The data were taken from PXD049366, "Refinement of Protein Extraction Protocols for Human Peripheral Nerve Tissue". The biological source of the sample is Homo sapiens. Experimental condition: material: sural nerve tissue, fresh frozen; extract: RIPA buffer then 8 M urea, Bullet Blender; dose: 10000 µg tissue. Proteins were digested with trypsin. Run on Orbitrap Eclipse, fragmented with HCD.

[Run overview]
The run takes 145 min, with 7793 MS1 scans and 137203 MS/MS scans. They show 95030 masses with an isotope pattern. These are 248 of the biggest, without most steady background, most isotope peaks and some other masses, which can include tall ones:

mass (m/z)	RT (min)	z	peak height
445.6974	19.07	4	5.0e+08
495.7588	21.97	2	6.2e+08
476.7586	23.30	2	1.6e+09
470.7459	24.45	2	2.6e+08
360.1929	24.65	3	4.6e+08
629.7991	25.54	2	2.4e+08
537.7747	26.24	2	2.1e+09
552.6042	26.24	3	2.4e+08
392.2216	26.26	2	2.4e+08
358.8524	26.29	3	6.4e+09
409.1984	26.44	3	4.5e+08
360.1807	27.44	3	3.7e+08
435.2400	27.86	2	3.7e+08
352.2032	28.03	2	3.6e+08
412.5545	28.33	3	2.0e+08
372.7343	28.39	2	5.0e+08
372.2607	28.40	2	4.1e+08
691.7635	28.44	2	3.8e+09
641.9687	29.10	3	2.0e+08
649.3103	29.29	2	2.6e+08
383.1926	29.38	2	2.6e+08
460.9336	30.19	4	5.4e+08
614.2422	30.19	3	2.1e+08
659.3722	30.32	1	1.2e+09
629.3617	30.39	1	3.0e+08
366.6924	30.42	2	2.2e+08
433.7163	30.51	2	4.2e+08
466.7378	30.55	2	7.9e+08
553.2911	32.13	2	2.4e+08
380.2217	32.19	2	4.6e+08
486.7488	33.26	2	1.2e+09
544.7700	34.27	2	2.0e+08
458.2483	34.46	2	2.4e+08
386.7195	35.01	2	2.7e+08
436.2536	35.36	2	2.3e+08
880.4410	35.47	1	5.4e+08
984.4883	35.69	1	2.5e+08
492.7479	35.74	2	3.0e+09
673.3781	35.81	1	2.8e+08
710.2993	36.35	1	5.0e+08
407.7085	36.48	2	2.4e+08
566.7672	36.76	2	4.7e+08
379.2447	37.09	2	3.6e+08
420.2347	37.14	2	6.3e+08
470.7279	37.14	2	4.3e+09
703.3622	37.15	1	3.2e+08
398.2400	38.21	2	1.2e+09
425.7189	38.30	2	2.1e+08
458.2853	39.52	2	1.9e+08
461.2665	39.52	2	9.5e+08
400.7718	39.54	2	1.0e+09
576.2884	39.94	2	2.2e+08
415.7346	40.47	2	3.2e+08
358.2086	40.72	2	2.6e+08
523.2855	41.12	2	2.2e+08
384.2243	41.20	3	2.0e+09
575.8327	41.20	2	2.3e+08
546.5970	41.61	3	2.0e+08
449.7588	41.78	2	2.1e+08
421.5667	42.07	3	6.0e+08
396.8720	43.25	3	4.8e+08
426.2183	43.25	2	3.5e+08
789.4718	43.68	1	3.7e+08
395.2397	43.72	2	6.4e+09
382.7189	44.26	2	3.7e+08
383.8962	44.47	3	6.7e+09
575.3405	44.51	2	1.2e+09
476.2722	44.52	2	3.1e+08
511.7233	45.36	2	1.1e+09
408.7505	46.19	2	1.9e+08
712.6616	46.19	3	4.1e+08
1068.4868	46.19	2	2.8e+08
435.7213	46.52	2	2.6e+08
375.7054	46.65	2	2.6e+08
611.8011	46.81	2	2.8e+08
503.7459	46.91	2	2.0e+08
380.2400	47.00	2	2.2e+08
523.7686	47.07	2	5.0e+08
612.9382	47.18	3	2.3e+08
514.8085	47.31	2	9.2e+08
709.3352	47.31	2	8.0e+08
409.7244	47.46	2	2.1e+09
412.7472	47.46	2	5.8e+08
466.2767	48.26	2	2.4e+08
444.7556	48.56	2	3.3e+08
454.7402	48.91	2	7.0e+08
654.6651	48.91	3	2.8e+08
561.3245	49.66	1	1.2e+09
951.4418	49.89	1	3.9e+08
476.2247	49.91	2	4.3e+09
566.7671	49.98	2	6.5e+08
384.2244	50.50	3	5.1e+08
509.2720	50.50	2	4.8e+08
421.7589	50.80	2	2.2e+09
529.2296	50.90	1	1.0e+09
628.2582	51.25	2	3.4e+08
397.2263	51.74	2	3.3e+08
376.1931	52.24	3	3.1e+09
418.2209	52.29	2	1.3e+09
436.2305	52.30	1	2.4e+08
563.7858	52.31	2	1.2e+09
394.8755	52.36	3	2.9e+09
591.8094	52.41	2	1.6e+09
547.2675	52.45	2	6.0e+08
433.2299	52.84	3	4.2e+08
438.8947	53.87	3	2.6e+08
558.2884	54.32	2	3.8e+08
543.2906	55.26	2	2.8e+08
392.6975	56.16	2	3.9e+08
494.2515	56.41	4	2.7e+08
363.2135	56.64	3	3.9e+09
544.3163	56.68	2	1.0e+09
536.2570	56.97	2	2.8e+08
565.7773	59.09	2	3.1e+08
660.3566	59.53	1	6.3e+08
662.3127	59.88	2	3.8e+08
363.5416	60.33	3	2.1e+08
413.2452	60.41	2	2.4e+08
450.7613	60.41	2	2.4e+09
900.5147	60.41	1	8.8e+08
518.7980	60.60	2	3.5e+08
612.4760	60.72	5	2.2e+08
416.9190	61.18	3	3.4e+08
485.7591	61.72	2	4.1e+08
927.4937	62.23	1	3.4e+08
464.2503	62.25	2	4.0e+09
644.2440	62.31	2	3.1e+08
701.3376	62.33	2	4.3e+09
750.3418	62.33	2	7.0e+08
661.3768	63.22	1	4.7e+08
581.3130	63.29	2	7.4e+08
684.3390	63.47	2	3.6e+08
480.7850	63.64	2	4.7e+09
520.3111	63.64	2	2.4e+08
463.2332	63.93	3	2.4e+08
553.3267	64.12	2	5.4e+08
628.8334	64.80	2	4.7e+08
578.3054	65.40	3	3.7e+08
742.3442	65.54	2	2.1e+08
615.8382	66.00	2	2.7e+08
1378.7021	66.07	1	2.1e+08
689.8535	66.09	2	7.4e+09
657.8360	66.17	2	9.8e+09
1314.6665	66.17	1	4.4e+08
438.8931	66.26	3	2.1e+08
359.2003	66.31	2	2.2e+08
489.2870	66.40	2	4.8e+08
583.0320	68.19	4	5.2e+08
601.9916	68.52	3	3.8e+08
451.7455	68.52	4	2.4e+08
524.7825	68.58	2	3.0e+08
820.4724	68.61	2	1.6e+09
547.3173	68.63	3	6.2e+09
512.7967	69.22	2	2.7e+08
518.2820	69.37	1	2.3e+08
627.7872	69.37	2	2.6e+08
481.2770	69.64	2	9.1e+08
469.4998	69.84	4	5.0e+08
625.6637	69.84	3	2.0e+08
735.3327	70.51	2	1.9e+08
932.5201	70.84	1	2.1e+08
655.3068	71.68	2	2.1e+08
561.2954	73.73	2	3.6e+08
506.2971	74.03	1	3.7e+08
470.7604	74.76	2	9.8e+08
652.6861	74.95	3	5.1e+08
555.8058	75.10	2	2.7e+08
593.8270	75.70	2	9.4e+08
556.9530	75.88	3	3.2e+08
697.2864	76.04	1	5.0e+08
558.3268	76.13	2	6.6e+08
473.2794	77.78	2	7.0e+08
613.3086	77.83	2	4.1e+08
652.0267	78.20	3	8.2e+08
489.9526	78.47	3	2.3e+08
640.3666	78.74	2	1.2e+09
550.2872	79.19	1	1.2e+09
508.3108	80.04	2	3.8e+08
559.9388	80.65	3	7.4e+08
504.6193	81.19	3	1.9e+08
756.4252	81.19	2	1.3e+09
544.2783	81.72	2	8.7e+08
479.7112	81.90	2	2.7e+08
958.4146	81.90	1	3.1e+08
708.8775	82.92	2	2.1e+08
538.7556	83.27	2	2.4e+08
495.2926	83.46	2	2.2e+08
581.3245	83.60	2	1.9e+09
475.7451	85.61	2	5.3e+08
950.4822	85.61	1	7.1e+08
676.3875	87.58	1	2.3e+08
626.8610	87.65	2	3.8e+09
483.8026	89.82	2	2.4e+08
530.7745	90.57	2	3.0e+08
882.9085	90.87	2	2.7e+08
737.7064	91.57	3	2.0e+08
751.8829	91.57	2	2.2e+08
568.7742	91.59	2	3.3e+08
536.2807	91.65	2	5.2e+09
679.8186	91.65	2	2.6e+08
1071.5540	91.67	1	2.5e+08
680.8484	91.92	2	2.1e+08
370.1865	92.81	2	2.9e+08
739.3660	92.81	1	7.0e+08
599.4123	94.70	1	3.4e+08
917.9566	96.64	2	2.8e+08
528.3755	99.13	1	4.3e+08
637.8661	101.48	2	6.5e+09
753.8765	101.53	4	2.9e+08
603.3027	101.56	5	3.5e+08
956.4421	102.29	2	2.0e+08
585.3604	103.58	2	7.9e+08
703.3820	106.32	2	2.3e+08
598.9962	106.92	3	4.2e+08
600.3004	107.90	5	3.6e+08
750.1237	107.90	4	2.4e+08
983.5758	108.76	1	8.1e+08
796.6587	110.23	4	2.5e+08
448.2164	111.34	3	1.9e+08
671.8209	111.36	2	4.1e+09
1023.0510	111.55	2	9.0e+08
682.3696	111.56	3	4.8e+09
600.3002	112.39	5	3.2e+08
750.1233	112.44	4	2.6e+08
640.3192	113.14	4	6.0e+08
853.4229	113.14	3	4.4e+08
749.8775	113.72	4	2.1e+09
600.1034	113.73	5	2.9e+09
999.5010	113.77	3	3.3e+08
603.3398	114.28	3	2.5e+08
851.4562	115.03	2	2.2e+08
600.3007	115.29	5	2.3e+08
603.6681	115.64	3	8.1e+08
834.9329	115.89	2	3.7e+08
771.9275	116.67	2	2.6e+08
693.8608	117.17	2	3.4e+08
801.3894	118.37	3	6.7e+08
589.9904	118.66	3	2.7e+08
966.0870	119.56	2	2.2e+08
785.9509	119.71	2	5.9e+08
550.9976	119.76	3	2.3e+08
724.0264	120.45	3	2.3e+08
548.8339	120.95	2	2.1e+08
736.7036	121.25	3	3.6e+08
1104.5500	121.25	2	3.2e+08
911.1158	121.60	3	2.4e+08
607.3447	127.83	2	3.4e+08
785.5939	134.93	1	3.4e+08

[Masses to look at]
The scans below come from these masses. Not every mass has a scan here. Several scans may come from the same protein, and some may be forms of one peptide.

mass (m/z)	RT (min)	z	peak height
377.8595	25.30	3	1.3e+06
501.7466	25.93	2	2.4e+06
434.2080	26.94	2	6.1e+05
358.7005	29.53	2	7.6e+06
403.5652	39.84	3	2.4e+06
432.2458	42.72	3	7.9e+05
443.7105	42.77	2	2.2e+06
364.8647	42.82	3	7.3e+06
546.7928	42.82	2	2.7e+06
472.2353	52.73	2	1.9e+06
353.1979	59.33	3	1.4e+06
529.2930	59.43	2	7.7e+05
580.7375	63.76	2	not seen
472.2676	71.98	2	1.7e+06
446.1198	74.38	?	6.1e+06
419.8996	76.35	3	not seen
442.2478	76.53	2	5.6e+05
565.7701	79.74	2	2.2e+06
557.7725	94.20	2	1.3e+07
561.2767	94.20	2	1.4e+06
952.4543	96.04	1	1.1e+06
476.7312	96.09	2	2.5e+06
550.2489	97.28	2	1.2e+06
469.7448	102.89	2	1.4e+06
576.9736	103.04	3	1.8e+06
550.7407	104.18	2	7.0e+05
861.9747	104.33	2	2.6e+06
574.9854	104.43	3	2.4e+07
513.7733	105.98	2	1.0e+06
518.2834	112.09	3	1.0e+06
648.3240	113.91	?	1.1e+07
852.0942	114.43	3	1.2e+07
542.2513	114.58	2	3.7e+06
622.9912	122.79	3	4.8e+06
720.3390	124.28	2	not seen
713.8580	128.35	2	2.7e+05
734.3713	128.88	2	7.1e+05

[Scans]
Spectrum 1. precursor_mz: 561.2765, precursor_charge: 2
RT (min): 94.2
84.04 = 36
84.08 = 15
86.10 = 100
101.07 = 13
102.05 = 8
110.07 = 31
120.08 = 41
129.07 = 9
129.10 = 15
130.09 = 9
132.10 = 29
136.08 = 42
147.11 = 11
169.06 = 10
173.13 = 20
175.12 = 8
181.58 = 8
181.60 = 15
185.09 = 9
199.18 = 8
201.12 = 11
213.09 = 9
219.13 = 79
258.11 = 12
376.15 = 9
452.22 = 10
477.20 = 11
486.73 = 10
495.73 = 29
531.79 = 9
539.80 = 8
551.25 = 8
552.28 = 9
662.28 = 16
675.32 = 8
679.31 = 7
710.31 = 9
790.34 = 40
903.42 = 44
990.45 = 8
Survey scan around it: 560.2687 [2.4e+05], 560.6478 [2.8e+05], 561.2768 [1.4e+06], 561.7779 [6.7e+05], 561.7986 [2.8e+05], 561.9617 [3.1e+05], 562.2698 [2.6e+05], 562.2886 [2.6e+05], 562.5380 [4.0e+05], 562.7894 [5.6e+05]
Putative IDs:
- DPYTGQQISL (confident, 99%)
From: Plectin (PLEC, Q15149) (or a close relative)
Labelled peaks:
84.04	immonium Q-NH3
86.10	immonium L/I
101.07	immonium Q
132.10	y1+
136.08	immonium Y
185.09	a2+
201.12	y2-H2O+
213.09	b2+
219.13	y2+
376.15	b3+
477.20	b4+
552.28	p-H2O++
662.28	b6+
790.34	b7+
903.42	b8+
990.45	b9+

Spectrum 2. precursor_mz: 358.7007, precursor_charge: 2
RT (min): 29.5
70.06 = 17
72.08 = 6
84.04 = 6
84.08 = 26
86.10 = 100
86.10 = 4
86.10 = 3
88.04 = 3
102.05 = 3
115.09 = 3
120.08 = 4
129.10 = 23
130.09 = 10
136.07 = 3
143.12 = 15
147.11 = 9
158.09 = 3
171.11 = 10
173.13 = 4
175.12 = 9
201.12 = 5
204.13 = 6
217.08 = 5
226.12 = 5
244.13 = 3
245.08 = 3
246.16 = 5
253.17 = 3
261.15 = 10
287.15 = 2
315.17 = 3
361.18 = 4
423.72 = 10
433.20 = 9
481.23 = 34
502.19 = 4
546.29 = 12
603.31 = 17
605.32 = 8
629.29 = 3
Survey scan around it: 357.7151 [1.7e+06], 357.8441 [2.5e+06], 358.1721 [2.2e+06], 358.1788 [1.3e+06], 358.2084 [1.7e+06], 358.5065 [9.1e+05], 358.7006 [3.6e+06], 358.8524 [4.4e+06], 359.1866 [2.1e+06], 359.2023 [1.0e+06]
Putative IDs:
- LGLGN[Deamidated]NK (probable, 95%)
From: Asporin (ASPN, Q9BXN1)
Labelled peaks:
84.08	immonium K-NH3
86.10	immonium L/I
129.10	y1-H2O+
130.09	y1-NH3+
143.12	a2+
147.11	y1+
171.11	b2+
244.13	y2-NH3+
261.15	y2+
433.20	y4+
546.29	y5+
603.31	y6+

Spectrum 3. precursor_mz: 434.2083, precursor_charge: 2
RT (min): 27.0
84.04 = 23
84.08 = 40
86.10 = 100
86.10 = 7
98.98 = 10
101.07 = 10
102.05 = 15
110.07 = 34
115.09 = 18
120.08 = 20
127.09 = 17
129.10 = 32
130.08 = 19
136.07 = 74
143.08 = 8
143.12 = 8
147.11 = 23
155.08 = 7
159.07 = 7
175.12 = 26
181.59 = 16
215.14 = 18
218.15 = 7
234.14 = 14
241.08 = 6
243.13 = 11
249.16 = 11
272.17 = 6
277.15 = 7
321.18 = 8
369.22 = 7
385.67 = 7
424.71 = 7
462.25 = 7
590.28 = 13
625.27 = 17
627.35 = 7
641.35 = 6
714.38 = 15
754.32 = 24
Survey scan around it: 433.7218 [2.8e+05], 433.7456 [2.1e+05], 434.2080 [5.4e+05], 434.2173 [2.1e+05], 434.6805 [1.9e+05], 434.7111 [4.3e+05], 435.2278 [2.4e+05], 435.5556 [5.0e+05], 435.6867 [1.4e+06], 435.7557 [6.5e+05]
Putative IDs:
- IEEDYAK (probable, 95%)
From: Growth arrest-specific protein 7 (GAS7, O60861)
Labelled peaks:
84.04	immonium E-H2O
84.08	immonium K-NH3
86.10	immonium L/I
102.05	immonium E
129.10	y1-H2O+
130.08	y1-NH3+
136.07	immonium Y
147.11	y1+
215.14	a2+
218.15	y2+
243.13	b2+
625.27	y5+
754.32	y6+

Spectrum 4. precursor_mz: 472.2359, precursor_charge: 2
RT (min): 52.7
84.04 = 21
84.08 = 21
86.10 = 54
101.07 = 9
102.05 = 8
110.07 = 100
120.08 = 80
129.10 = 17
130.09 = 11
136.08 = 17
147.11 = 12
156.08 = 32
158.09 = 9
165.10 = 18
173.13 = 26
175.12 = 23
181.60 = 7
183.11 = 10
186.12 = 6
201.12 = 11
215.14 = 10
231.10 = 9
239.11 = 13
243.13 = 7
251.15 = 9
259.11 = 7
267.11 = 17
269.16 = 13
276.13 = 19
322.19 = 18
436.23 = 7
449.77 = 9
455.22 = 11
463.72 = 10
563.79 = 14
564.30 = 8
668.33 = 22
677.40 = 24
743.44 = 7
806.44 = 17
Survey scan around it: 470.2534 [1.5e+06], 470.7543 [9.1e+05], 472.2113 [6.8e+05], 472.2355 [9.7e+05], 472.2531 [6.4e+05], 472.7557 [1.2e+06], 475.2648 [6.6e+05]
Putative IDs:
- FQNVADLH (confident, 98%)
From: Glycine--tRNA ligase (GARS1, P41250)
Labelled peaks:
84.04	immonium Q-NH3
86.10	immonium L/I
101.07	immonium Q
110.07	immonium H
120.08	immonium F
156.08	y1+
251.15	y2-H2O+
259.11	b2-NH3+
269.16	y2+
276.13	b2+
455.22	y4+
463.72	p-NH3++
668.33	y6+

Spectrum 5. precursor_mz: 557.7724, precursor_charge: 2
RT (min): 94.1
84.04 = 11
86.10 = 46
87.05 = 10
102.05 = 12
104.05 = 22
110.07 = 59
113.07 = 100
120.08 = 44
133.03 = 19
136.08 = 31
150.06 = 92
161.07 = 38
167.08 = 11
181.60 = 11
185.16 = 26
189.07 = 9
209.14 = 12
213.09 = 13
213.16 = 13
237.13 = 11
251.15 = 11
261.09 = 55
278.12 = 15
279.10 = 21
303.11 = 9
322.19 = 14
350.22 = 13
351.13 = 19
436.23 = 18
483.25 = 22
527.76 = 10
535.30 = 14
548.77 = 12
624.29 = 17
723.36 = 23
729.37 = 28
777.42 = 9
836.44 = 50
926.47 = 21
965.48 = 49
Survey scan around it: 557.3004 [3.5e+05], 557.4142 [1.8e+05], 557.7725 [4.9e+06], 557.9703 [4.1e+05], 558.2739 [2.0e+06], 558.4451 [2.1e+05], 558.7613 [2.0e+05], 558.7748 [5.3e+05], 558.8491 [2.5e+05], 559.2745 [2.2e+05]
Putative IDs:
- GMNALHVLEM (confident, 99%)
From: Asporin (ASPN, Q9BXN1)
Labelled peaks:
84.04	immonium E-H2O
86.10	immonium L/I
87.05	immonium N
102.05	immonium E
104.05	immonium M
110.07	immonium H
150.06	y1+
161.07	a2+
185.16	int VL-CO
189.07	b2+
209.14	int HV-CO
213.16	int VL
237.13	int HV
251.15	int LH
261.09	y2-H2O+
279.10	y2+
303.11	b3+
322.19	int ALH
350.22	int LHV
436.23	int NALH
483.25	b9++
548.77	p-H2O++
624.29	b6+
723.36	b7+
836.44	b8+
926.47	y8+
965.48	b9+

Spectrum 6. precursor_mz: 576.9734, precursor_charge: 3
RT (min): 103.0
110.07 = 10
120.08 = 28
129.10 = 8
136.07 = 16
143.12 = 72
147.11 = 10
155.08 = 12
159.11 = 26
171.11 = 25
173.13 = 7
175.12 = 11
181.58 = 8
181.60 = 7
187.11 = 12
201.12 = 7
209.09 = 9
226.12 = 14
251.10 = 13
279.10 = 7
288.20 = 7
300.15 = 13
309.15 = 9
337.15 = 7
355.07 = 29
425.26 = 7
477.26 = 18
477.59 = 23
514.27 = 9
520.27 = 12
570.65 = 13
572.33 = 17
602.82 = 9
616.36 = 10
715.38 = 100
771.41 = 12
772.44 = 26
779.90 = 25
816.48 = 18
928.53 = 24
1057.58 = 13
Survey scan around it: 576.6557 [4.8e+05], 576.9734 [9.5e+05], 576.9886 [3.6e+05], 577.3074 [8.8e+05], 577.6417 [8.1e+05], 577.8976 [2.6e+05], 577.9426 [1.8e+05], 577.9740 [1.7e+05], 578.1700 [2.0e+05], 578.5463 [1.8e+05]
Putative IDs:
- GIEPGAFEGVTVFHIR (confident, 99%)
From: Asporin (ASPN, Q9BXN1)
Labelled peaks:
110.07	immonium H
120.08	immonium F
143.12	a2+
155.08	int PG
171.11	b2+
173.13	int VT-CO
175.12	y1+
201.12	int VT
226.12	int PGA
288.20	y2+
300.15	b3+
425.26	y3+
477.26	y13+++
477.59	y13+++ M+1
520.27	y14+++
572.33	y4+
602.82	y10++
715.38	y13++
772.44	y6+
779.90	y14++
928.53	y8+
1057.58	y9+

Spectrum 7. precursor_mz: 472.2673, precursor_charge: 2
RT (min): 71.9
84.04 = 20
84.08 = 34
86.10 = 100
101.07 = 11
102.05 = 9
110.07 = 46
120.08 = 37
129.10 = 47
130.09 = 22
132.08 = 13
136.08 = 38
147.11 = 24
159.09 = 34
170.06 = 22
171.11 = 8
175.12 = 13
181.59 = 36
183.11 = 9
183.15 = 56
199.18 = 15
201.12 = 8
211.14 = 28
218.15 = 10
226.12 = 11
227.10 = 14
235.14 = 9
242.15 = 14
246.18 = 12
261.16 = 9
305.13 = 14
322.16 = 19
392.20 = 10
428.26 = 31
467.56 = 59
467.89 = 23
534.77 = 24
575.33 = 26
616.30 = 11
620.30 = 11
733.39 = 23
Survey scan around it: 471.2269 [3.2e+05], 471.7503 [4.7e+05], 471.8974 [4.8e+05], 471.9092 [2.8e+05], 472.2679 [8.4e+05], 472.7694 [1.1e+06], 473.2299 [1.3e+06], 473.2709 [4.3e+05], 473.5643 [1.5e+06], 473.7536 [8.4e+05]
Putative IDs:
- PLLIDMNK (confident, 99%)
From: Plectin (PLEC, Q15149)
Labelled peaks:
84.08	immonium K-NH3
86.10	immonium L/I
129.10	y1-H2O+
130.09	y1-NH3+
147.11	y1+
183.15	a2+
211.14	b2+
261.16	y2+
392.20	y3+
620.30	y5+
733.39	y6+

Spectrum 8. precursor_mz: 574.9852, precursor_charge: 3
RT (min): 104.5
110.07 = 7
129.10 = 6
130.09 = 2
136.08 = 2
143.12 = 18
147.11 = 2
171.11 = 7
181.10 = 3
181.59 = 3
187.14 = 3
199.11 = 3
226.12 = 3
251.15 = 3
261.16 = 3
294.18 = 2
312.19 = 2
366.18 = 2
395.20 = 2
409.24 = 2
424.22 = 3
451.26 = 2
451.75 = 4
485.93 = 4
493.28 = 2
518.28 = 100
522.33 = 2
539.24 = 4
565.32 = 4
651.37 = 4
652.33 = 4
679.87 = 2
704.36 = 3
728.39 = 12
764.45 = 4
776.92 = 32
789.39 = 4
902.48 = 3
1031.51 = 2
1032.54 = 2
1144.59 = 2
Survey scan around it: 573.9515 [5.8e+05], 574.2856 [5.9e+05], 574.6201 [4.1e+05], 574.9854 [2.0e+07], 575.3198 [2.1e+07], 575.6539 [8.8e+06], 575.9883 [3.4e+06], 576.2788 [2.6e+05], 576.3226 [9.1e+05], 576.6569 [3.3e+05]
Putative IDs:
- GLPPTLLELHLDYNK (confident, 99%)
From: Asporin (ASPN, Q9BXN1)
Labelled peaks:
110.07	immonium H
129.10	y1-H2O+
130.09	y1-NH3+
136.08	immonium Y
143.12	a2+
147.11	y1+
171.11	b2+
181.10	int PT-H2O
199.11	int PT
251.15	int LH
261.16	y2+
294.18	int PTL-H2O
312.19	int PTL
366.18	int HLD
395.20	y6++
409.24	int LPPT
424.22	y3+
485.93	y12+++
493.28	int LELH
518.28	y13+++
522.33	int PPTLL
539.24	y4+
651.37	int PPTLLE
652.33	y5+
679.87	y11++
728.39	y12++
776.92	y13++
789.39	y6+
902.48	y7+
1031.51	y8+
1144.59	y9+

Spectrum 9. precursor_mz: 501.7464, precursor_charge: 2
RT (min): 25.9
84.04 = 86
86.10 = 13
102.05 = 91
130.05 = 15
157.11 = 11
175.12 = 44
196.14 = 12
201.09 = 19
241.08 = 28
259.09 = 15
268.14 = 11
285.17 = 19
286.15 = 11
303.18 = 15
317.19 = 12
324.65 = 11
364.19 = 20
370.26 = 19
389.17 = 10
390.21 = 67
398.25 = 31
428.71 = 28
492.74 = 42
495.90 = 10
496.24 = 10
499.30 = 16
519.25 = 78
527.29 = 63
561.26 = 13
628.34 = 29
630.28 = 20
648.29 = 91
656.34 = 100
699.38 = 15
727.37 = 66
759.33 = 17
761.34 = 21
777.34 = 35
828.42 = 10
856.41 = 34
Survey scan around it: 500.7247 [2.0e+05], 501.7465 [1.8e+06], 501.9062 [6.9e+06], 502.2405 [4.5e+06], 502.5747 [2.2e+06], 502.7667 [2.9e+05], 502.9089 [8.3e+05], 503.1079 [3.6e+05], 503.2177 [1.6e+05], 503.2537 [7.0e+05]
Putative IDs:
- QLAEEDAAR (confident, 99%)
From: Plectin (PLEC, Q15149)
Labelled peaks:
84.04	immonium E-H2O
86.10	immonium L/I
102.05	immonium E
157.11	y1-H2O+
175.12	y1+
317.19	y3+
428.71	y8-H2O++
492.74	p-H2O++
561.26	y5+
761.34	y7+
856.41	y8-H2O+
Probable co-eluting peptide: RQLEEAEEESQR, 3+, precursor 501.91. Ions: b2+ 285.17, y2+ 303.18, y3+ 390.21, b3+ 398.25, y4+ 519.25, b4+ 527.29, y5+ 648.29, b5+ 656.34, b6+ 727.37, y6+ 777.34

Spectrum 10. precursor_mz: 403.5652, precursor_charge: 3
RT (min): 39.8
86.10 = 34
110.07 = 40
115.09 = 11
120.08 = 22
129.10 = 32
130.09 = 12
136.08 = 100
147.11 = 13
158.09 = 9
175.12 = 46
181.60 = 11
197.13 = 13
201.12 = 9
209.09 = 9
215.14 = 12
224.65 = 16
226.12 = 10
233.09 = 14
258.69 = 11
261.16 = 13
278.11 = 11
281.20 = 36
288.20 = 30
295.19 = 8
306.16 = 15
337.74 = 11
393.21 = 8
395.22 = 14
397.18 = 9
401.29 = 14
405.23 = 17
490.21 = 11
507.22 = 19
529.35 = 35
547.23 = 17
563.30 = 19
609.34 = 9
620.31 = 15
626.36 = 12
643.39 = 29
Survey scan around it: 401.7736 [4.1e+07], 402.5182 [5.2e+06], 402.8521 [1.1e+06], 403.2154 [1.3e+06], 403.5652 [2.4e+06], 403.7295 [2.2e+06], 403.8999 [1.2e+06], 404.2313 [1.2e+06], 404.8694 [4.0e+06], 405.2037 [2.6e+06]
Compared with scan 7, the neutral mass is about 265.15 Da heavier. The peaks in common include scan 7's y1+, y2+ and y5+.
Putative IDs:
- HKPLLIDMNK (probable, 90%)
From: Plectin (PLEC, Q15149)
Labelled peaks:
86.10	immonium L/I
110.07	immonium H
129.10	y1-H2O+
130.09	y1-NH3+
147.11	y1+
261.16	y2+
295.19	b5++
507.22	y4+
620.31	y5+

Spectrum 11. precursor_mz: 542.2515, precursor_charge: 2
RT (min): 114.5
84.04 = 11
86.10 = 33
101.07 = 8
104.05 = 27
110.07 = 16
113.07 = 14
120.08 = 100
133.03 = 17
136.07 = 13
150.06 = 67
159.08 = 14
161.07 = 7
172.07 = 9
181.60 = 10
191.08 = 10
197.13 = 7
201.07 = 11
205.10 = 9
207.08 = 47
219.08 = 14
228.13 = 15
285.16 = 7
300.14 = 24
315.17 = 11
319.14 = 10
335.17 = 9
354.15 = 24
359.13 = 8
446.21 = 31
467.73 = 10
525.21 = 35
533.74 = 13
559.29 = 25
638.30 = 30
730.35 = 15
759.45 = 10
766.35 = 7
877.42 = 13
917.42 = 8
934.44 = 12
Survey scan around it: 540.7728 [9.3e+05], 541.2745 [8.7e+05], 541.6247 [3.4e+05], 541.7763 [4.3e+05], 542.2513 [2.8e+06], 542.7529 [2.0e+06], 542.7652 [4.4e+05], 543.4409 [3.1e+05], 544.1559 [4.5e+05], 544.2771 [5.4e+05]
Putative IDs:
- MSVQLGNFGM (confident, 99%)
From: Asporin (ASPN, Q9BXN1)
Labelled peaks:
84.04	immonium Q-NH3
86.10	immonium L/I
101.07	immonium Q
104.05	immonium M
120.08	immonium F
150.06	y1+
172.07	int GN
191.08	a2+
201.07	b2-H2O+
205.10	int FG
207.08	y2+
219.08	b2+
228.13	int VQ
285.16	int LGN
300.14	b3-H2O+
315.17	int SVQ
319.14	int GNF
354.15	y3+
446.21	b4+
525.21	y5+
533.74	p-NH3++
559.29	b5+
638.30	y6+
730.35	b7+
766.35	y7+
877.42	b8+
917.42	b9-NH3+
934.44	b9+

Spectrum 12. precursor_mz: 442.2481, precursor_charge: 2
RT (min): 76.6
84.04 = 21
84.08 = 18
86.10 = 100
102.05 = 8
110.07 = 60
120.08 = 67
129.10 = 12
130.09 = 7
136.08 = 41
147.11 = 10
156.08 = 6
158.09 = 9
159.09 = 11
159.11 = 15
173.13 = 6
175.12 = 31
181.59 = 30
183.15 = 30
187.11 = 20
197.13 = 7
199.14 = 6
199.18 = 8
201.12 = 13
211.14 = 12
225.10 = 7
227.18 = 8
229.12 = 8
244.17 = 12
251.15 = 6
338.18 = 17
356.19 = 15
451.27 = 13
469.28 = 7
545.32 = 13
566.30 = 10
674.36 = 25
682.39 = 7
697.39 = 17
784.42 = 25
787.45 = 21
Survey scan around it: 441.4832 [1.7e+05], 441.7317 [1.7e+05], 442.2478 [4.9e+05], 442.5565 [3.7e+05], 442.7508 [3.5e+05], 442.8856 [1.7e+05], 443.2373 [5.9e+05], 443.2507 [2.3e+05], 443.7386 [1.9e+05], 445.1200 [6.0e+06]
Putative IDs:
- VSDILHSI (likely, 70%)
- VSDILHSL (unlikely, 25%)
From: Importin-5 (IPO5, O00410) (or a close relative)
Labelled peaks, assuming the first:
86.10	immonium L/I
110.07	immonium H
159.11	a2+
187.11	b2+
201.12	y2-H2O+
338.18	y3-H2O+
356.19	y3+
451.27	y4-H2O+
469.28	y4+
697.39	y6+
784.42	y7+

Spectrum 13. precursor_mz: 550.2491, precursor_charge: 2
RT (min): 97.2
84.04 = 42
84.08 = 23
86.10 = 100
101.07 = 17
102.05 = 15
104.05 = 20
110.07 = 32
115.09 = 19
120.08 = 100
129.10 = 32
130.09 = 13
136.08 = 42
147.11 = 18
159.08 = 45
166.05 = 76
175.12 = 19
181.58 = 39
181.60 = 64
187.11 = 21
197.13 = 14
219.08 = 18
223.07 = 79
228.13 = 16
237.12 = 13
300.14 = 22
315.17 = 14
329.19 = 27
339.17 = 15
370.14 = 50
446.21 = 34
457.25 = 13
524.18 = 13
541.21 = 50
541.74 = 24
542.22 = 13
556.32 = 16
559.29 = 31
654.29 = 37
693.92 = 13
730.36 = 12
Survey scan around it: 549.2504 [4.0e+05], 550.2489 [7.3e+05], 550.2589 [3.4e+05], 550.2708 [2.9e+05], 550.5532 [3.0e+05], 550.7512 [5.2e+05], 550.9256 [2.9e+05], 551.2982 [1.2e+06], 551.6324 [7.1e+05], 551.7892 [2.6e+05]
Compared with scan 11, this peptide measures about 16.00 Da heavier. Recurring here: that scan's b2+, b4+, b5+ and b7+. Moved by the same mass: scan 11's y1+ to 166.05, y2+ to 223.07, y3+ to 370.14, y5+ to 541.21, y6+ to 654.29.
Putative IDs:
- MSVQLGNFGM[Oxidation] (confident, 99%)
From: Asporin (ASPN, Q9BXN1)
Labelled peaks:
84.04	immonium Q-NH3
86.10	immonium L/I
101.07	immonium Q
102.05	y1-CH4SO+
104.05	immonium M
120.08	immonium F
159.08	y2-CH4SO+
166.05	y1+
187.11	int SV
219.08	b2+
223.07	y2+
228.13	int VQ
300.14	b3-H2O+
315.17	int SVQ
370.14	y3+
446.21	b4+
524.18	y5-NH3+
541.21	y5+
541.74	p-NH3++
559.29	b5+
654.29	y6+
730.36	b7+

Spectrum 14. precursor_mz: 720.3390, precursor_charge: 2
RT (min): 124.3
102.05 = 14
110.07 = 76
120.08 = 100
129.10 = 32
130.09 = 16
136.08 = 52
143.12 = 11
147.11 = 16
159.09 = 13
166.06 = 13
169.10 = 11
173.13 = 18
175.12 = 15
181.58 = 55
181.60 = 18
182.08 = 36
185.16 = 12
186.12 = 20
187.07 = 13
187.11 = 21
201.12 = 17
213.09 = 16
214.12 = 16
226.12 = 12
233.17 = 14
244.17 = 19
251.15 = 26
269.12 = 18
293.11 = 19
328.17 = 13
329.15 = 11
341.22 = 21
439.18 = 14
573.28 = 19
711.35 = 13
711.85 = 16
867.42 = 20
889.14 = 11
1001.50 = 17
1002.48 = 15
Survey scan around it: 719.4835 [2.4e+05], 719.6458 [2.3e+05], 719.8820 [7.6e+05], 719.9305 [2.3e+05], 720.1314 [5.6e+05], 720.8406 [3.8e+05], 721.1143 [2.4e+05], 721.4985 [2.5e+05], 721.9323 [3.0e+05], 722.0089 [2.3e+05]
Putative IDs:
- NVDMLSELVQEY (possible, 60%)
From: Nucleosome assembly protein 1-like 4 (NAP1L4, Q99733), if the peptide is right
Labelled peaks:
102.05	immonium E
136.08	immonium Y
182.08	y1+
186.12	a2+
214.12	b2+
293.11	y2-H2O+
329.15	b3+
341.22	int LVQ
439.18	y3+
573.28	b5+
867.42	y7+
1001.50	b9+

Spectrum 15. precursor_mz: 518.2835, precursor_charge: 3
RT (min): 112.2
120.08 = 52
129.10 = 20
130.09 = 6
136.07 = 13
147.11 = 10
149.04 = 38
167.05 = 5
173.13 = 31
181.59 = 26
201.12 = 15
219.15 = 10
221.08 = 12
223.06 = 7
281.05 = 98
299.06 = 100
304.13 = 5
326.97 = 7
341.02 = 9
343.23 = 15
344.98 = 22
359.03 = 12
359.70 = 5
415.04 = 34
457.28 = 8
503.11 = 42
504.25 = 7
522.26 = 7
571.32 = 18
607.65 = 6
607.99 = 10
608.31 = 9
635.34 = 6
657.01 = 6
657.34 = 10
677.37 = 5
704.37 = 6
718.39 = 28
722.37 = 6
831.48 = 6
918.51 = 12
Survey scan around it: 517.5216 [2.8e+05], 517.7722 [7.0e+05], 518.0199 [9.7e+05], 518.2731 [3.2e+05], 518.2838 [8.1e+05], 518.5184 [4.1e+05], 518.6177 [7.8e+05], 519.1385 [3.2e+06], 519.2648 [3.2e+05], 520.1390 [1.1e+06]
Putative IDs:
- SLYSAISLFNNPVK (confident, 99%)
From: Asporin (ASPN, Q9BXN1)
Labelled peaks:
120.08	immonium F
129.10	y1-H2O+
130.09	y1-NH3+
136.07	immonium Y
147.11	y1+
173.13	a2+
201.12	b2+
343.23	y3+
359.70	y6++
457.28	y4+
504.25	b5-H2O+
522.26	b5+
571.32	y5+
635.34	b6+
704.37	b7-H2O+
718.39	y6+
722.37	b7+
831.48	y7+
918.51	y8+

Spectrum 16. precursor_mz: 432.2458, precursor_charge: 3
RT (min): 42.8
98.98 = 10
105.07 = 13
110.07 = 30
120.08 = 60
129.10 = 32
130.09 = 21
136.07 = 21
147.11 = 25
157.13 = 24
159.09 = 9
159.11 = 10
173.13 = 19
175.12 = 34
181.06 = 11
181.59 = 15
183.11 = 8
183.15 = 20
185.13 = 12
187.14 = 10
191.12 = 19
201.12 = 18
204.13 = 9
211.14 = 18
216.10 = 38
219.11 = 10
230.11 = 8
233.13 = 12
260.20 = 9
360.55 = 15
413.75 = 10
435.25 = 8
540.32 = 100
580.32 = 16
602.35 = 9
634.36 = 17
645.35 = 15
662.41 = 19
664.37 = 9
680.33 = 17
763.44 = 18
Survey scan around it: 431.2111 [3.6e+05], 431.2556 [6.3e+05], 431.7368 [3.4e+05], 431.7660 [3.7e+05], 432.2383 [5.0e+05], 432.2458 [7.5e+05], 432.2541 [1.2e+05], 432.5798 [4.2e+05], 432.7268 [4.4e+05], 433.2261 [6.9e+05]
Putative IDs:
- SQPLLVPDNRR (possible, 50%)
From: EH domain-containing protein 2 (EHD2, Q9NZN4), if the peptide is right
Labelled peaks:
175.12	y1+
216.10	b2+
360.55	y9+++
435.25	y7++
540.32	y9++

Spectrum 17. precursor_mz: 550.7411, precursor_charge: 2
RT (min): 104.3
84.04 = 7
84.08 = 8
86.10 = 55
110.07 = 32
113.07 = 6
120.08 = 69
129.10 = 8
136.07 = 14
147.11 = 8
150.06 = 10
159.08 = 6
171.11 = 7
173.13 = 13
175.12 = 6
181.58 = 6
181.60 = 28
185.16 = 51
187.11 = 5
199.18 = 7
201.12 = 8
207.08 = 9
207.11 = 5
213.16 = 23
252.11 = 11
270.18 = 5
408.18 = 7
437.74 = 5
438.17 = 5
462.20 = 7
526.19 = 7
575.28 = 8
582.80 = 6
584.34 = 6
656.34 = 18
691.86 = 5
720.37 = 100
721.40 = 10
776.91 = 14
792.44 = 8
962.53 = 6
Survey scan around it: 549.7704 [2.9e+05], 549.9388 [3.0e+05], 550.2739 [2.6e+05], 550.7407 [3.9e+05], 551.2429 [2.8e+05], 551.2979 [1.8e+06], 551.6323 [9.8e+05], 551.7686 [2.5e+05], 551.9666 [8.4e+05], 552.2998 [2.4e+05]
Putative IDs:
- M[Oxidation]SVQLGN[Deamidated]FGM (possible, 50%)
From: Asporin (ASPN, Q9BXN1), if the peptide is right
Labelled peaks:
84.04	immonium Q-NH3
86.10	immonium L/I
120.08	immonium F
150.06	y1+
207.08	y2+
462.20	b4+
526.19	y5+
575.28	b5+

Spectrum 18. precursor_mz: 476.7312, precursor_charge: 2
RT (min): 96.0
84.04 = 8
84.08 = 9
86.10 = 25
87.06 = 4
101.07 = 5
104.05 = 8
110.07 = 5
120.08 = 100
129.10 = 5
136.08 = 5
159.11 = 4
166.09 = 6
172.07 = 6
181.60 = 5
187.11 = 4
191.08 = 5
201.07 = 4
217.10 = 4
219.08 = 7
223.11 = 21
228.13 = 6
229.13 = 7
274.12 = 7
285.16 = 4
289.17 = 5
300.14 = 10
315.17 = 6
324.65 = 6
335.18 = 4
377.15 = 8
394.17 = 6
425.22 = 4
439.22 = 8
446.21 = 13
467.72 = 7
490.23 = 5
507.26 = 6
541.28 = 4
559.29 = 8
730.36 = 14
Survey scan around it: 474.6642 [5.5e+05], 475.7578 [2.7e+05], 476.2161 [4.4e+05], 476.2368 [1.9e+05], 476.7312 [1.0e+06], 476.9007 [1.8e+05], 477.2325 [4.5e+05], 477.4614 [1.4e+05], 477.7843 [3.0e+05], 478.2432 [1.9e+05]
Compared with scan 11, the neutral mass is about 131.04 Da lighter. The peaks in common include that scan's b2+, b4+, b5+ and b7+. Shifted by that mass: scan 11's y3+ to 223.11 (y2+ here), y5+ to 394.17 (y4+ here), y6+ to 507.26 (y5+ here).
Putative IDs:
- MSVQLGNFG (confident, 98%)
From: Asporin (ASPN, Q9BXN1)
Labelled peaks:
84.04	immonium Q-NH3
86.10	immonium L/I
87.06	immonium N
101.07	immonium Q
104.05	immonium M
120.08	immonium F
159.11	int SV-CO
172.07	int GN
187.11	int SV
191.08	a2+
201.07	b2-H2O+
219.08	b2+
223.11	y2+
228.13	int VQ
285.16	int LGN
300.14	b3-H2O+
315.17	int SVQ
377.15	y4-NH3+
394.17	y4+
446.21	b4+
490.23	y5-NH3+
507.26	y5+
541.28	b5-H2O+
559.29	b5+
730.36	b7+

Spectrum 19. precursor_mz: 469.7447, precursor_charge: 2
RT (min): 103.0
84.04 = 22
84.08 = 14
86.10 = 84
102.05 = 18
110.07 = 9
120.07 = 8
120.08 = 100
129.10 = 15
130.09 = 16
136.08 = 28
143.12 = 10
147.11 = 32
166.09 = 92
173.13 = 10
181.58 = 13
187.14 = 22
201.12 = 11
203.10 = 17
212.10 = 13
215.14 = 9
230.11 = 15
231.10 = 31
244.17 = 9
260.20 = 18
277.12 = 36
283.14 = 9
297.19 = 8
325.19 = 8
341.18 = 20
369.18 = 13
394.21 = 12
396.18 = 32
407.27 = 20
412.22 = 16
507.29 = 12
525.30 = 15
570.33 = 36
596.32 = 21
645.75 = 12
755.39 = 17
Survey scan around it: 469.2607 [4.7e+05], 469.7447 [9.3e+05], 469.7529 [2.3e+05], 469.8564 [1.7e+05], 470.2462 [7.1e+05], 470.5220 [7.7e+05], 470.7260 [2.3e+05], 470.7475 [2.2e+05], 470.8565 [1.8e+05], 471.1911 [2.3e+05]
Putative IDs:
- AGTLSITEF (possible, 60%)
From: Plectin (PLEC, Q15149), if the peptide is right
Labelled peaks:
84.04	immonium E-H2O
86.10	immonium L/I
102.05	immonium E
120.08	immonium F
166.09	y1+
173.13	int LS-CO
187.14	int TL-CO
201.12	int LS
203.10	int TE-CO
212.10	b3-H2O+
215.14	int TL
230.11	b3+
231.10	int TE
277.12	y2-H2O+
325.19	b4-H2O+
396.18	y3+
412.22	b5-H2O+
525.30	b6-H2O+
755.39	b8-H2O+

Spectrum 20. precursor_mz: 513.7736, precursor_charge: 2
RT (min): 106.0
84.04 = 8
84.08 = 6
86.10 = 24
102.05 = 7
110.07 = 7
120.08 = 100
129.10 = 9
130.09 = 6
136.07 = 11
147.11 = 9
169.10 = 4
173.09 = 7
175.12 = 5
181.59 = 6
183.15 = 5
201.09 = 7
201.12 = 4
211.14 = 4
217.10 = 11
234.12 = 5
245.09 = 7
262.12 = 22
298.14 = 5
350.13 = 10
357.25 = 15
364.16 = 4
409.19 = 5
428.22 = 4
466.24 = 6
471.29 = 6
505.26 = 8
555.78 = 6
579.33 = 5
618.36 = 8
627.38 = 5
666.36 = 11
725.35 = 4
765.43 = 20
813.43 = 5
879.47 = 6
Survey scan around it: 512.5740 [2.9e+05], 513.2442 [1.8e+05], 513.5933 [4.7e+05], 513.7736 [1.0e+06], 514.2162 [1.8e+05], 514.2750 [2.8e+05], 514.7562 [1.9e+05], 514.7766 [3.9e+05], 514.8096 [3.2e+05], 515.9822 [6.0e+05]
Putative IDs:
- FNFFNPLK (confident, 99%)
From: Nucleosome assembly protein 1-like 4 (NAP1L4, Q99733)
Labelled peaks:
84.08	immonium K-NH3
86.10	immonium L/I
120.08	immonium F
129.10	y1-H2O+
130.09	y1-NH3+
147.11	y1+
183.15	int PL-CO
211.14	int PL
234.12	a2+
245.09	b2-NH3+
262.12	b2+
357.25	y3+
409.19	b3+
471.29	y4+
505.26	p-NH3++
618.36	y5+
765.43	y6+
879.47	y7+

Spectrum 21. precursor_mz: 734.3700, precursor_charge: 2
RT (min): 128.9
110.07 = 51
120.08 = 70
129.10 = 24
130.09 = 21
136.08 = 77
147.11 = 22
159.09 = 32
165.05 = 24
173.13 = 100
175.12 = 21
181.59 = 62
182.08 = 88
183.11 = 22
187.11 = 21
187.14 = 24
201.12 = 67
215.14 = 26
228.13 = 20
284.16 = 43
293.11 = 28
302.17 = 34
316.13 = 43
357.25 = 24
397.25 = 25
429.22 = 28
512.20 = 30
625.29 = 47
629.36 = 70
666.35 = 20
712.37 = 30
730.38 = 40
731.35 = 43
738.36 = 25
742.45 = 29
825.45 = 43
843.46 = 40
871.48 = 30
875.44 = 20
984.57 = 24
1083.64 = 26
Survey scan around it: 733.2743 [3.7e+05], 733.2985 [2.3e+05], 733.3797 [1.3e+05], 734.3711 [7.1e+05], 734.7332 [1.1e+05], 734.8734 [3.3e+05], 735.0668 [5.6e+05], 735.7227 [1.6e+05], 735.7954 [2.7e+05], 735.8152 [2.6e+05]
Putative IDs:
- TVTIWEIINSEY (confident, 99%)
From: Plectin (PLEC, Q15149)
Labelled peaks:
136.08	immonium Y
159.09	immonium W
173.13	a2+
182.08	y1+
183.11	b2-H2O+
187.14	int TI-CO
201.12	b2+
215.14	int TI
228.13	int IN
284.16	b3-H2O+
293.11	y2-H2O+
302.17	b3+
316.13	int WE
397.25	b4-H2O+
429.22	int IWE
512.20	y4+
625.29	y5+
712.37	b6-H2O+
730.38	b6+
738.36	y6+
825.45	b7-H2O+
843.46	b7+

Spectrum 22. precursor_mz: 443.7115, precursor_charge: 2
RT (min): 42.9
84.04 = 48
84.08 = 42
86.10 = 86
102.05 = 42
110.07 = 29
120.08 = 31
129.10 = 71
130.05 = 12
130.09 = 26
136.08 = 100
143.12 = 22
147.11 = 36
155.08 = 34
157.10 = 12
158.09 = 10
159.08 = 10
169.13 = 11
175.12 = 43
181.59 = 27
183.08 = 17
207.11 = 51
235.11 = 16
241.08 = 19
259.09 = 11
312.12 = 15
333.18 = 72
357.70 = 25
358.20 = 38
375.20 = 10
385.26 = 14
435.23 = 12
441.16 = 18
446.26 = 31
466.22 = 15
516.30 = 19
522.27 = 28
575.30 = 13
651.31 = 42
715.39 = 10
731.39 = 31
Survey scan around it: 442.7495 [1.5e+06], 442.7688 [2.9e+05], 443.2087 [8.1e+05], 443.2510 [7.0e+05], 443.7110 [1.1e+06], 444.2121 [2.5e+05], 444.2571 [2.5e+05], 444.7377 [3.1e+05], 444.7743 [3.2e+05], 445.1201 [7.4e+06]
Putative IDs:
- [Gln->pyro-Glu]-QAEEIGEK (confident, 99%)
From: Plectin (PLEC, Q15149)
Labelled peaks:
84.04	a1+
84.08	immonium K-NH3
86.10	immonium L/I
102.05	immonium E
129.10	y1-H2O+
130.09	y1-NH3+
147.11	y1+
155.08	a2+
183.08	b2+
312.12	b3+
333.18	y3+
441.16	b4+
446.26	y4+
575.30	y5+

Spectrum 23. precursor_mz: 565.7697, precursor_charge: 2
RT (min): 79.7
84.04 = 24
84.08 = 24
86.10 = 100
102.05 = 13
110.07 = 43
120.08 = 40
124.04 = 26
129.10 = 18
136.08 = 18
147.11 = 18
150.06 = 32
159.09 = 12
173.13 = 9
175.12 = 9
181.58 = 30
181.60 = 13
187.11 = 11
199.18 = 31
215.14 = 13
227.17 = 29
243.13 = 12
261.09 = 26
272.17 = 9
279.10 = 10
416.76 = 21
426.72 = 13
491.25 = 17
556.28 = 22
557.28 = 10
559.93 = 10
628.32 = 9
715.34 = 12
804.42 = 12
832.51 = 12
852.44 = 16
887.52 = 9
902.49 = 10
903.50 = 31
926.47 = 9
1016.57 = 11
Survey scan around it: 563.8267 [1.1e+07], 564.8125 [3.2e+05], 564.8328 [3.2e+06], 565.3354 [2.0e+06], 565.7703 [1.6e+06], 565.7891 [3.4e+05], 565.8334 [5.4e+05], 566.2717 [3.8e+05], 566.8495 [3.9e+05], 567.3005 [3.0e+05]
Compared with scan 5, this peptide measures about 15.99 Da heavier. Recurring here: that scan's y1+, y2+ and y8+. Moved by the same mass: that scan's b8+ to 852.44.
Putative IDs:
- GM[Oxidation]NALHVLEM (confident, 99%)
From: Asporin (ASPN, Q9BXN1)
Labelled peaks:
84.04	immonium E-H2O
86.10	immonium L/I
102.05	immonium E
110.07	immonium H
150.06	y1+
261.09	y2-H2O+
279.10	y2+
426.72	b8++
491.25	y4+
628.32	y5+
852.44	b8+
926.47	y8+

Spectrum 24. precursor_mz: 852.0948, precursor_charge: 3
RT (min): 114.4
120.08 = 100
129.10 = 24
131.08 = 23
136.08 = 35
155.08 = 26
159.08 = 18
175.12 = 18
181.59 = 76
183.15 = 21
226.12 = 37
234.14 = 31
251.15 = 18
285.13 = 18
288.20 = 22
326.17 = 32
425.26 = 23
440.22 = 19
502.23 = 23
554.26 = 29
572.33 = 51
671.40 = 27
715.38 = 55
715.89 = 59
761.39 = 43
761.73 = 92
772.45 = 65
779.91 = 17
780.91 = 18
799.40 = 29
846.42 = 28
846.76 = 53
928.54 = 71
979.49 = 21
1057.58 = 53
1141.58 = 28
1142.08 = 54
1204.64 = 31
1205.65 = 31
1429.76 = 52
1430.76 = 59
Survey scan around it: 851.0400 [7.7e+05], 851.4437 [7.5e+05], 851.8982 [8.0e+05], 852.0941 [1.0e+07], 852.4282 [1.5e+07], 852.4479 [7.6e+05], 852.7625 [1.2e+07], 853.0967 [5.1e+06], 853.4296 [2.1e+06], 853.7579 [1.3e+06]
Compared with scan 6, this peptide measures about 825.36 Da heavier. Recurring here: scan 6's y2+, y3+, y4+, y6+, y8+, y9+, y13++ and y14++.
Putative IDs:
- SANPLDNNGIEPGAFEGVTVFHIR (confident, 99%)
From: Asporin (ASPN, Q9BXN1)
Labelled peaks:
120.08	immonium F
131.08	a2+
155.08	int PG
159.08	b2+
175.12	y1+
226.12	int PGA
251.15	int HI
285.13	int FH
288.20	y2+
326.17	int PLD
425.26	y3+
502.23	int PGAFE
572.33	y4+
671.40	y5+
715.38	y13++
715.89	y13++ M+1
761.39	y21+++
761.73	y21+++ M+1
772.45	y6+
779.91	y14++
799.40	y22+++
846.42	p-NH3+++
846.76	p-NH3+++ M+1
928.54	y8+
1057.58	y9+
1141.58	y21++
1142.08	y21++ M+1
1204.64	y10+
1205.65	y10+ M+1
1429.76	y13+
1430.76	y13+ M+1

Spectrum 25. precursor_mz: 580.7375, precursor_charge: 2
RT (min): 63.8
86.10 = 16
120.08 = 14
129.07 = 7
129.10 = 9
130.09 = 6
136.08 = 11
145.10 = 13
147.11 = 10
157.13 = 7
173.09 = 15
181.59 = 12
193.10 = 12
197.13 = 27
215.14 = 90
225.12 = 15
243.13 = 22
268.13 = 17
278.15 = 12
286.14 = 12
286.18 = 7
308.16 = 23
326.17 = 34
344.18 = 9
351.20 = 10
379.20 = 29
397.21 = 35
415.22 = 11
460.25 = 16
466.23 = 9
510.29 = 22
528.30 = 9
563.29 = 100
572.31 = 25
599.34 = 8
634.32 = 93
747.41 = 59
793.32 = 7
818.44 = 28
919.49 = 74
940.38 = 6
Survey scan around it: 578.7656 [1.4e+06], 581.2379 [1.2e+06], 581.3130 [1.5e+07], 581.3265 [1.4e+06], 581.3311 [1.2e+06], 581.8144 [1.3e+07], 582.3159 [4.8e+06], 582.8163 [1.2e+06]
Putative IDs:
- GYFDEEMNR (probable, 90%)
From: Plectin (PLEC, Q15149) (or a close relative)
Labelled peaks:
120.08	immonium F
136.08	immonium Y
193.10	a2+
793.32	y6+
940.38	y7+
Probable co-eluting peptide: EITALAPSTMK, 2+, precursor 581.31. Ions: y1+ 147.11, b2+ 243.13, y2+ 278.15, b3+ 344.18, y3+ 379.20, b4+ 415.22, y4+ 466.23, b5+ 528.30, y5+ 563.29, b6+ 599.34, y6+ 634.32, y7+ 747.41, y8+ 818.44, y9+ 919.49

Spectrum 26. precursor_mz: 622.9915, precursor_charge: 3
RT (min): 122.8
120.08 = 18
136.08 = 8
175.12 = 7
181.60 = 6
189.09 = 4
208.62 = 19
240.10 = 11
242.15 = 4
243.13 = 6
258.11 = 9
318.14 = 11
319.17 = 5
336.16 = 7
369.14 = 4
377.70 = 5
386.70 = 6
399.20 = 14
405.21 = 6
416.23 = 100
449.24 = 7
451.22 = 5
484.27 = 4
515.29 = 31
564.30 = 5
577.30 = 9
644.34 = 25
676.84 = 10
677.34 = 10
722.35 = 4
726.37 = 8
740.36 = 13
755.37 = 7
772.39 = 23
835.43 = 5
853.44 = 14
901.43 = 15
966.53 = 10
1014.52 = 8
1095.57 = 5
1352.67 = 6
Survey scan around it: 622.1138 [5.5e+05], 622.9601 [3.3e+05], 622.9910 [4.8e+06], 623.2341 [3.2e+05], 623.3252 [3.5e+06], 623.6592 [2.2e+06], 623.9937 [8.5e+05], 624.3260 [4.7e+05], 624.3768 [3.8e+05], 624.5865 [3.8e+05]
Putative IDs:
- TSFIQYLLEQEVPGSR (confident, 99%)
From: EH domain-containing protein 2 (EHD2, Q9NZN4)
Labelled peaks:
120.08	immonium F
136.08	immonium Y
175.12	y1+
189.09	b2+
208.62	y4++
240.10	int EQ-H2O
242.15	int IQ
243.13	int LE
258.11	int EQ
318.14	b3-H2O+
319.17	y3+
336.16	b3+
377.70	y7-H2O++
386.70	y7++
399.20	y4-NH3+
405.21	int IQY
416.23	y4+
449.24	b4+
451.22	y8++
484.27	int LLEQ
515.29	y5+
564.30	y10++
577.30	b5+
644.34	y6+
722.35	b6-H2O+
740.36	b6+
755.37	y7-NH3+
772.39	y7+
835.43	b7-H2O+
853.44	b7+
901.43	y8+
966.53	b8+
1014.52	y9+
1095.57	b9+
1352.67	b11+

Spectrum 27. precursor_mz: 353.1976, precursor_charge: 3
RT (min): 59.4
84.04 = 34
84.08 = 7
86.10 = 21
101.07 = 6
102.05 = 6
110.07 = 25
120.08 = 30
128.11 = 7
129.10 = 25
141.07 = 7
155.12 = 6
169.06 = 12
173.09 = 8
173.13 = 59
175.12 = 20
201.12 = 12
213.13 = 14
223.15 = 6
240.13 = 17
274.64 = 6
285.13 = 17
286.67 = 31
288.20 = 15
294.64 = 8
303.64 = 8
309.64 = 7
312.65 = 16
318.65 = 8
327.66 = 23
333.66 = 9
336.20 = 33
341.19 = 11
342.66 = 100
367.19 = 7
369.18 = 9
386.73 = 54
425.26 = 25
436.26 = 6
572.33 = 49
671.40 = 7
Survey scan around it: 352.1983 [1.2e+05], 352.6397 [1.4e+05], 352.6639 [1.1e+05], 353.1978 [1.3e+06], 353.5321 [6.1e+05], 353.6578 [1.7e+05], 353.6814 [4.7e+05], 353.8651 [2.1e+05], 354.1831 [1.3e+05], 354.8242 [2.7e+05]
Relative to scan 6, this peptide measures about 671.33 Da lighter. Shared peaks include scan 6's y1+, y2+, y3+ and y4+.
Putative IDs:
- EGVTVFHIR (confident, 99%)
From: Asporin (ASPN, Q9BXN1)
Labelled peaks:
84.04	immonium E-H2O
86.10	immonium L/I
102.05	a1+
110.07	immonium H
120.08	immonium F
169.06	b2-H2O+
173.13	int VT-CO
175.12	y1+
201.12	int VT
213.13	y3++
285.13	int FH
286.67	y4++
288.20	y2+
336.20	y5++
369.18	b4-H2O+
386.73	y6++
425.26	y3+
436.26	y7++
572.33	y4+
671.40	y5+

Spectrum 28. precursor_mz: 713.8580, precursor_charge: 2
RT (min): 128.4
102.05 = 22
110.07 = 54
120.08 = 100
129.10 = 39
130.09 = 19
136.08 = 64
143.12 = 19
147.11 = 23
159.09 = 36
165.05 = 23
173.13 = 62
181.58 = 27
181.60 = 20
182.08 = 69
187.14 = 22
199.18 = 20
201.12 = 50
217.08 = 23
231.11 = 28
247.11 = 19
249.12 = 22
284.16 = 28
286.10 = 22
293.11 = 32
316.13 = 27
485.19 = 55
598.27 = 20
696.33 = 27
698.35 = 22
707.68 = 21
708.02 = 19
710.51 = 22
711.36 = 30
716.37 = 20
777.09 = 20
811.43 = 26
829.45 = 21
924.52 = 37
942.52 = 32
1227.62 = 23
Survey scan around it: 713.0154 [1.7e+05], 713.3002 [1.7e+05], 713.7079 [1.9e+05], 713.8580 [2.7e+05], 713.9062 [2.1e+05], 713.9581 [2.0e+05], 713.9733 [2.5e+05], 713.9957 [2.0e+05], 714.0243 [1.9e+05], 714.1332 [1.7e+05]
Putative IDs:
- TVTVWELISSEY (probable, 90%)
From: Plectin (PLEC, Q15149)
Labelled peaks:
102.05	immonium E
136.08	immonium Y
159.09	immonium W
173.13	a2+
182.08	y1+
201.12	b2+
217.08	int SE
284.16	b3-H2O+
293.11	y2-H2O+
316.13	int WE
485.19	y4+
598.27	y5+
698.35	b6-H2O+
711.36	y6+
716.37	b6+
811.43	b7-H2O+
829.45	b7+
924.52	b8-H2O+
942.52	b8+
1227.62	b11-H2O+

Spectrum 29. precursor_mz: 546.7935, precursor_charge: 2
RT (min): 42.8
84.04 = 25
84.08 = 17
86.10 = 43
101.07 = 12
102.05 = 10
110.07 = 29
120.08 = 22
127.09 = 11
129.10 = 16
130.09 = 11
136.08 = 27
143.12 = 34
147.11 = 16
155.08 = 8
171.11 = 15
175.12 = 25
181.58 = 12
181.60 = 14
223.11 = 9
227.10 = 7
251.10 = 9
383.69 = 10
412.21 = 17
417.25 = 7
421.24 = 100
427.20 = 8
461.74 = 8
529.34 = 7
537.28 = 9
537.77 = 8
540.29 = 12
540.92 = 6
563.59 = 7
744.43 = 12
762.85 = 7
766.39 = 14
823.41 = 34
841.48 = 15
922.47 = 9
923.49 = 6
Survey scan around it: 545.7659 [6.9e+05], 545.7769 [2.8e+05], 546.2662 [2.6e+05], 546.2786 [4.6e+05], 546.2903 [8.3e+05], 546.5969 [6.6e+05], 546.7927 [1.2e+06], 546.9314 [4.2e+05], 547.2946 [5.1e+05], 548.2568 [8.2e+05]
Putative IDs:
- GLVGPELHDR (confident, 99%)
From: Plectin (PLEC, Q15149)
Labelled peaks:
84.04	immonium E-H2O
86.10	immonium L/I
102.05	immonium E
110.07	immonium H
143.12	a2+
171.11	b2+
175.12	y1+
383.69	y6++
412.21	y7++
427.20	y3+
461.74	y8++
540.29	y4+
766.39	y6+
823.41	y7+
922.47	y8+

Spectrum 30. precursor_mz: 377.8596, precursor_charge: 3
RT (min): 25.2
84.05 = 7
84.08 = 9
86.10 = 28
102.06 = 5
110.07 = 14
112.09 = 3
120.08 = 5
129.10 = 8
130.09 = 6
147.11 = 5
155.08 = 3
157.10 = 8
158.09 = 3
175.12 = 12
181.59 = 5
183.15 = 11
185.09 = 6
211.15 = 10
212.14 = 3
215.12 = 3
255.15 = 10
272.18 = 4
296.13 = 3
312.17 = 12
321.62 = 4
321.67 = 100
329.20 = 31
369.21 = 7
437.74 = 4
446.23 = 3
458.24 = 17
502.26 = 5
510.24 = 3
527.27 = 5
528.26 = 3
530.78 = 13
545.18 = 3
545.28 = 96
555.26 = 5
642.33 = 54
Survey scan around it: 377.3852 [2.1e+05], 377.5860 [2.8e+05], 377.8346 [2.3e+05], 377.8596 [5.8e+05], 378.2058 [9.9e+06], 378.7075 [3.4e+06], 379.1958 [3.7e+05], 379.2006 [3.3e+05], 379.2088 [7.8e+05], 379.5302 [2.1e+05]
Putative IDs:
- AGEVERDLDK (confident, 99%)
From: Plectin (PLEC, Q15149)
Labelled peaks:
84.05	immonium E-H2O
84.08	immonium K-NH3
86.10	immonium L/I
102.06	immonium E
112.09	immonium R-NH3
129.10	y1-H2O+
130.09	y1-NH3+
147.11	y1+
321.67	b6++
437.74	y7++
502.26	y8++
530.78	y9++
642.33	b6+

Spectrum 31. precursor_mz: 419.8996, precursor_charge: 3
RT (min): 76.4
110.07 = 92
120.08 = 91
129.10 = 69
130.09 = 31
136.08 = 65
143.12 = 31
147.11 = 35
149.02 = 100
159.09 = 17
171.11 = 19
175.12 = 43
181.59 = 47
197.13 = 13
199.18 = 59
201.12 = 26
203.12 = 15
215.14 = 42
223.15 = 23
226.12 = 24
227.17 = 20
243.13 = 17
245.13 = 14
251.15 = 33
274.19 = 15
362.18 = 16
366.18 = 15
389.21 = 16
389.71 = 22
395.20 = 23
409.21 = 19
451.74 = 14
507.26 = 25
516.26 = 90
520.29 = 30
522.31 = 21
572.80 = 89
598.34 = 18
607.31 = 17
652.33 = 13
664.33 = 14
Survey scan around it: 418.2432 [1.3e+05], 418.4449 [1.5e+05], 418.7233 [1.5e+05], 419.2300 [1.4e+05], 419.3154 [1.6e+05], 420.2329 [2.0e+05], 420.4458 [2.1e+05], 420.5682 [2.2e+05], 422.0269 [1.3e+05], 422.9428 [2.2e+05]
Against scan 8, this peptide measures about 465.26 Da lighter. Shared peaks include scan 8's y1+, y5+ and y6++.
Putative IDs:
- LLELHLDYNK (confident, 99%)
From: Asporin (ASPN, Q9BXN1)
Labelled peaks:
110.07	immonium H
129.10	y1-H2O+
130.09	y1-NH3+
136.08	immonium Y
147.11	y1+
199.18	a2+
215.14	int LE-CO
223.15	int LH-CO
227.17	b2+
243.13	int LE
251.15	int LH
366.18	int HLD
395.20	y6++
451.74	y7++
507.26	y8-H2O++
516.26	y8++
572.80	y9++
652.33	y5+

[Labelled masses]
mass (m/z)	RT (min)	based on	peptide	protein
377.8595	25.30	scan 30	AGEVERDLDK	PLEC
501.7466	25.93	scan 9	QLAEEDAAR	PLEC
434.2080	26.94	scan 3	IEEDYAK	GAS7
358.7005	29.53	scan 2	LGLGN[Deamidated]NK	ASPN
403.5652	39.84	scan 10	HKPLLIDMNK	PLEC
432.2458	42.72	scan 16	SQPLLVPDNRR (uncertain)	EHD2, if the peptide is right
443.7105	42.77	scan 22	[Gln->pyro-Glu]-QAEEIGEK	PLEC
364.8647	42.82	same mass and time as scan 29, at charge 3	GLVGPELHDR	PLEC
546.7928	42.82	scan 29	GLVGPELHDR	PLEC
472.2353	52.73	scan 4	FQNVADLH	GARS1
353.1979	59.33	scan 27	EGVTVFHIR	ASPN
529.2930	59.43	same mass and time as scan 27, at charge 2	EGVTVFHIR	ASPN
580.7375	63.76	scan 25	GYFDEEMNR	PLEC (or a close relative)
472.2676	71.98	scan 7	PLLIDMNK	PLEC
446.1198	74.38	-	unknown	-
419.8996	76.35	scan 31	LLELHLDYNK	ASPN
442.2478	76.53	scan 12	VSDILHSI (I or L uncertain)	IPO5 (or a close relative)
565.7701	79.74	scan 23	GM[Oxidation]NALHVLEM	ASPN
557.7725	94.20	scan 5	GMNALHVLEM	ASPN
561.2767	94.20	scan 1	DPYTGQQISL	PLEC (or a close relative)
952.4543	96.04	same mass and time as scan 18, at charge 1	MSVQLGNFG	ASPN
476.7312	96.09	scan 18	MSVQLGNFG	ASPN
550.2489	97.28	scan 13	MSVQLGNFGM[Oxidation]	ASPN
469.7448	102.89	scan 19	AGTLSITEF (uncertain)	PLEC, if the peptide is right
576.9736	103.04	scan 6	GIEPGAFEGVTVFHIR	ASPN
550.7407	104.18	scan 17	M[Oxidation]SVQLGN[Deamidated]FGM (uncertain)	ASPN, if the peptide is right
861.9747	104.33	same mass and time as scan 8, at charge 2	GLPPTLLELHLDYNK	ASPN
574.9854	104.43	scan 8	GLPPTLLELHLDYNK	ASPN
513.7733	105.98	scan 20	FNFFNPLK	NAP1L4
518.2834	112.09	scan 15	SLYSAISLFNNPVK	ASPN
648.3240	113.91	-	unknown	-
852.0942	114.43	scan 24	SANPLDNNGIEPGAFEGVTVFHIR	ASPN
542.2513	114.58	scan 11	MSVQLGNFGM	ASPN
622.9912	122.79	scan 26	TSFIQYLLEQEVPGSR	EHD2
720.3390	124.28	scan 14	NVDMLSELVQEY (uncertain)	NAP1L4, if the peptide is right
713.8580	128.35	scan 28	TVTVWELISSEY	PLEC
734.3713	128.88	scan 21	TVTIWEIINSEY	PLEC

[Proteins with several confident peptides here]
- Scans 1, 7, 9, 10, 21, 22, 25, 28, 29 and 30: 10 peptides of Plectin (PLEC, Q15149). These scans cover residues 337-346, 572-581, 1955-1963, 2546-2553, 2916-2925, 2970-2978, 3058-3069, 3387-3398 and 3888-3897 of its 4684 residues. 2 of the peptides could also come from a close relative. Scan 19 may belong here too.
- Scans 2, 5, 6, 8, 11, 13, 15, 18, 23, 24, 27 and 31: 10 peptides of Asporin (ASPN, Q9BXN1). These scans cover residues 193-226, 238-252, 270-276, 342-355 and 371-380 of its 380 residues. Scan 17 may belong here too.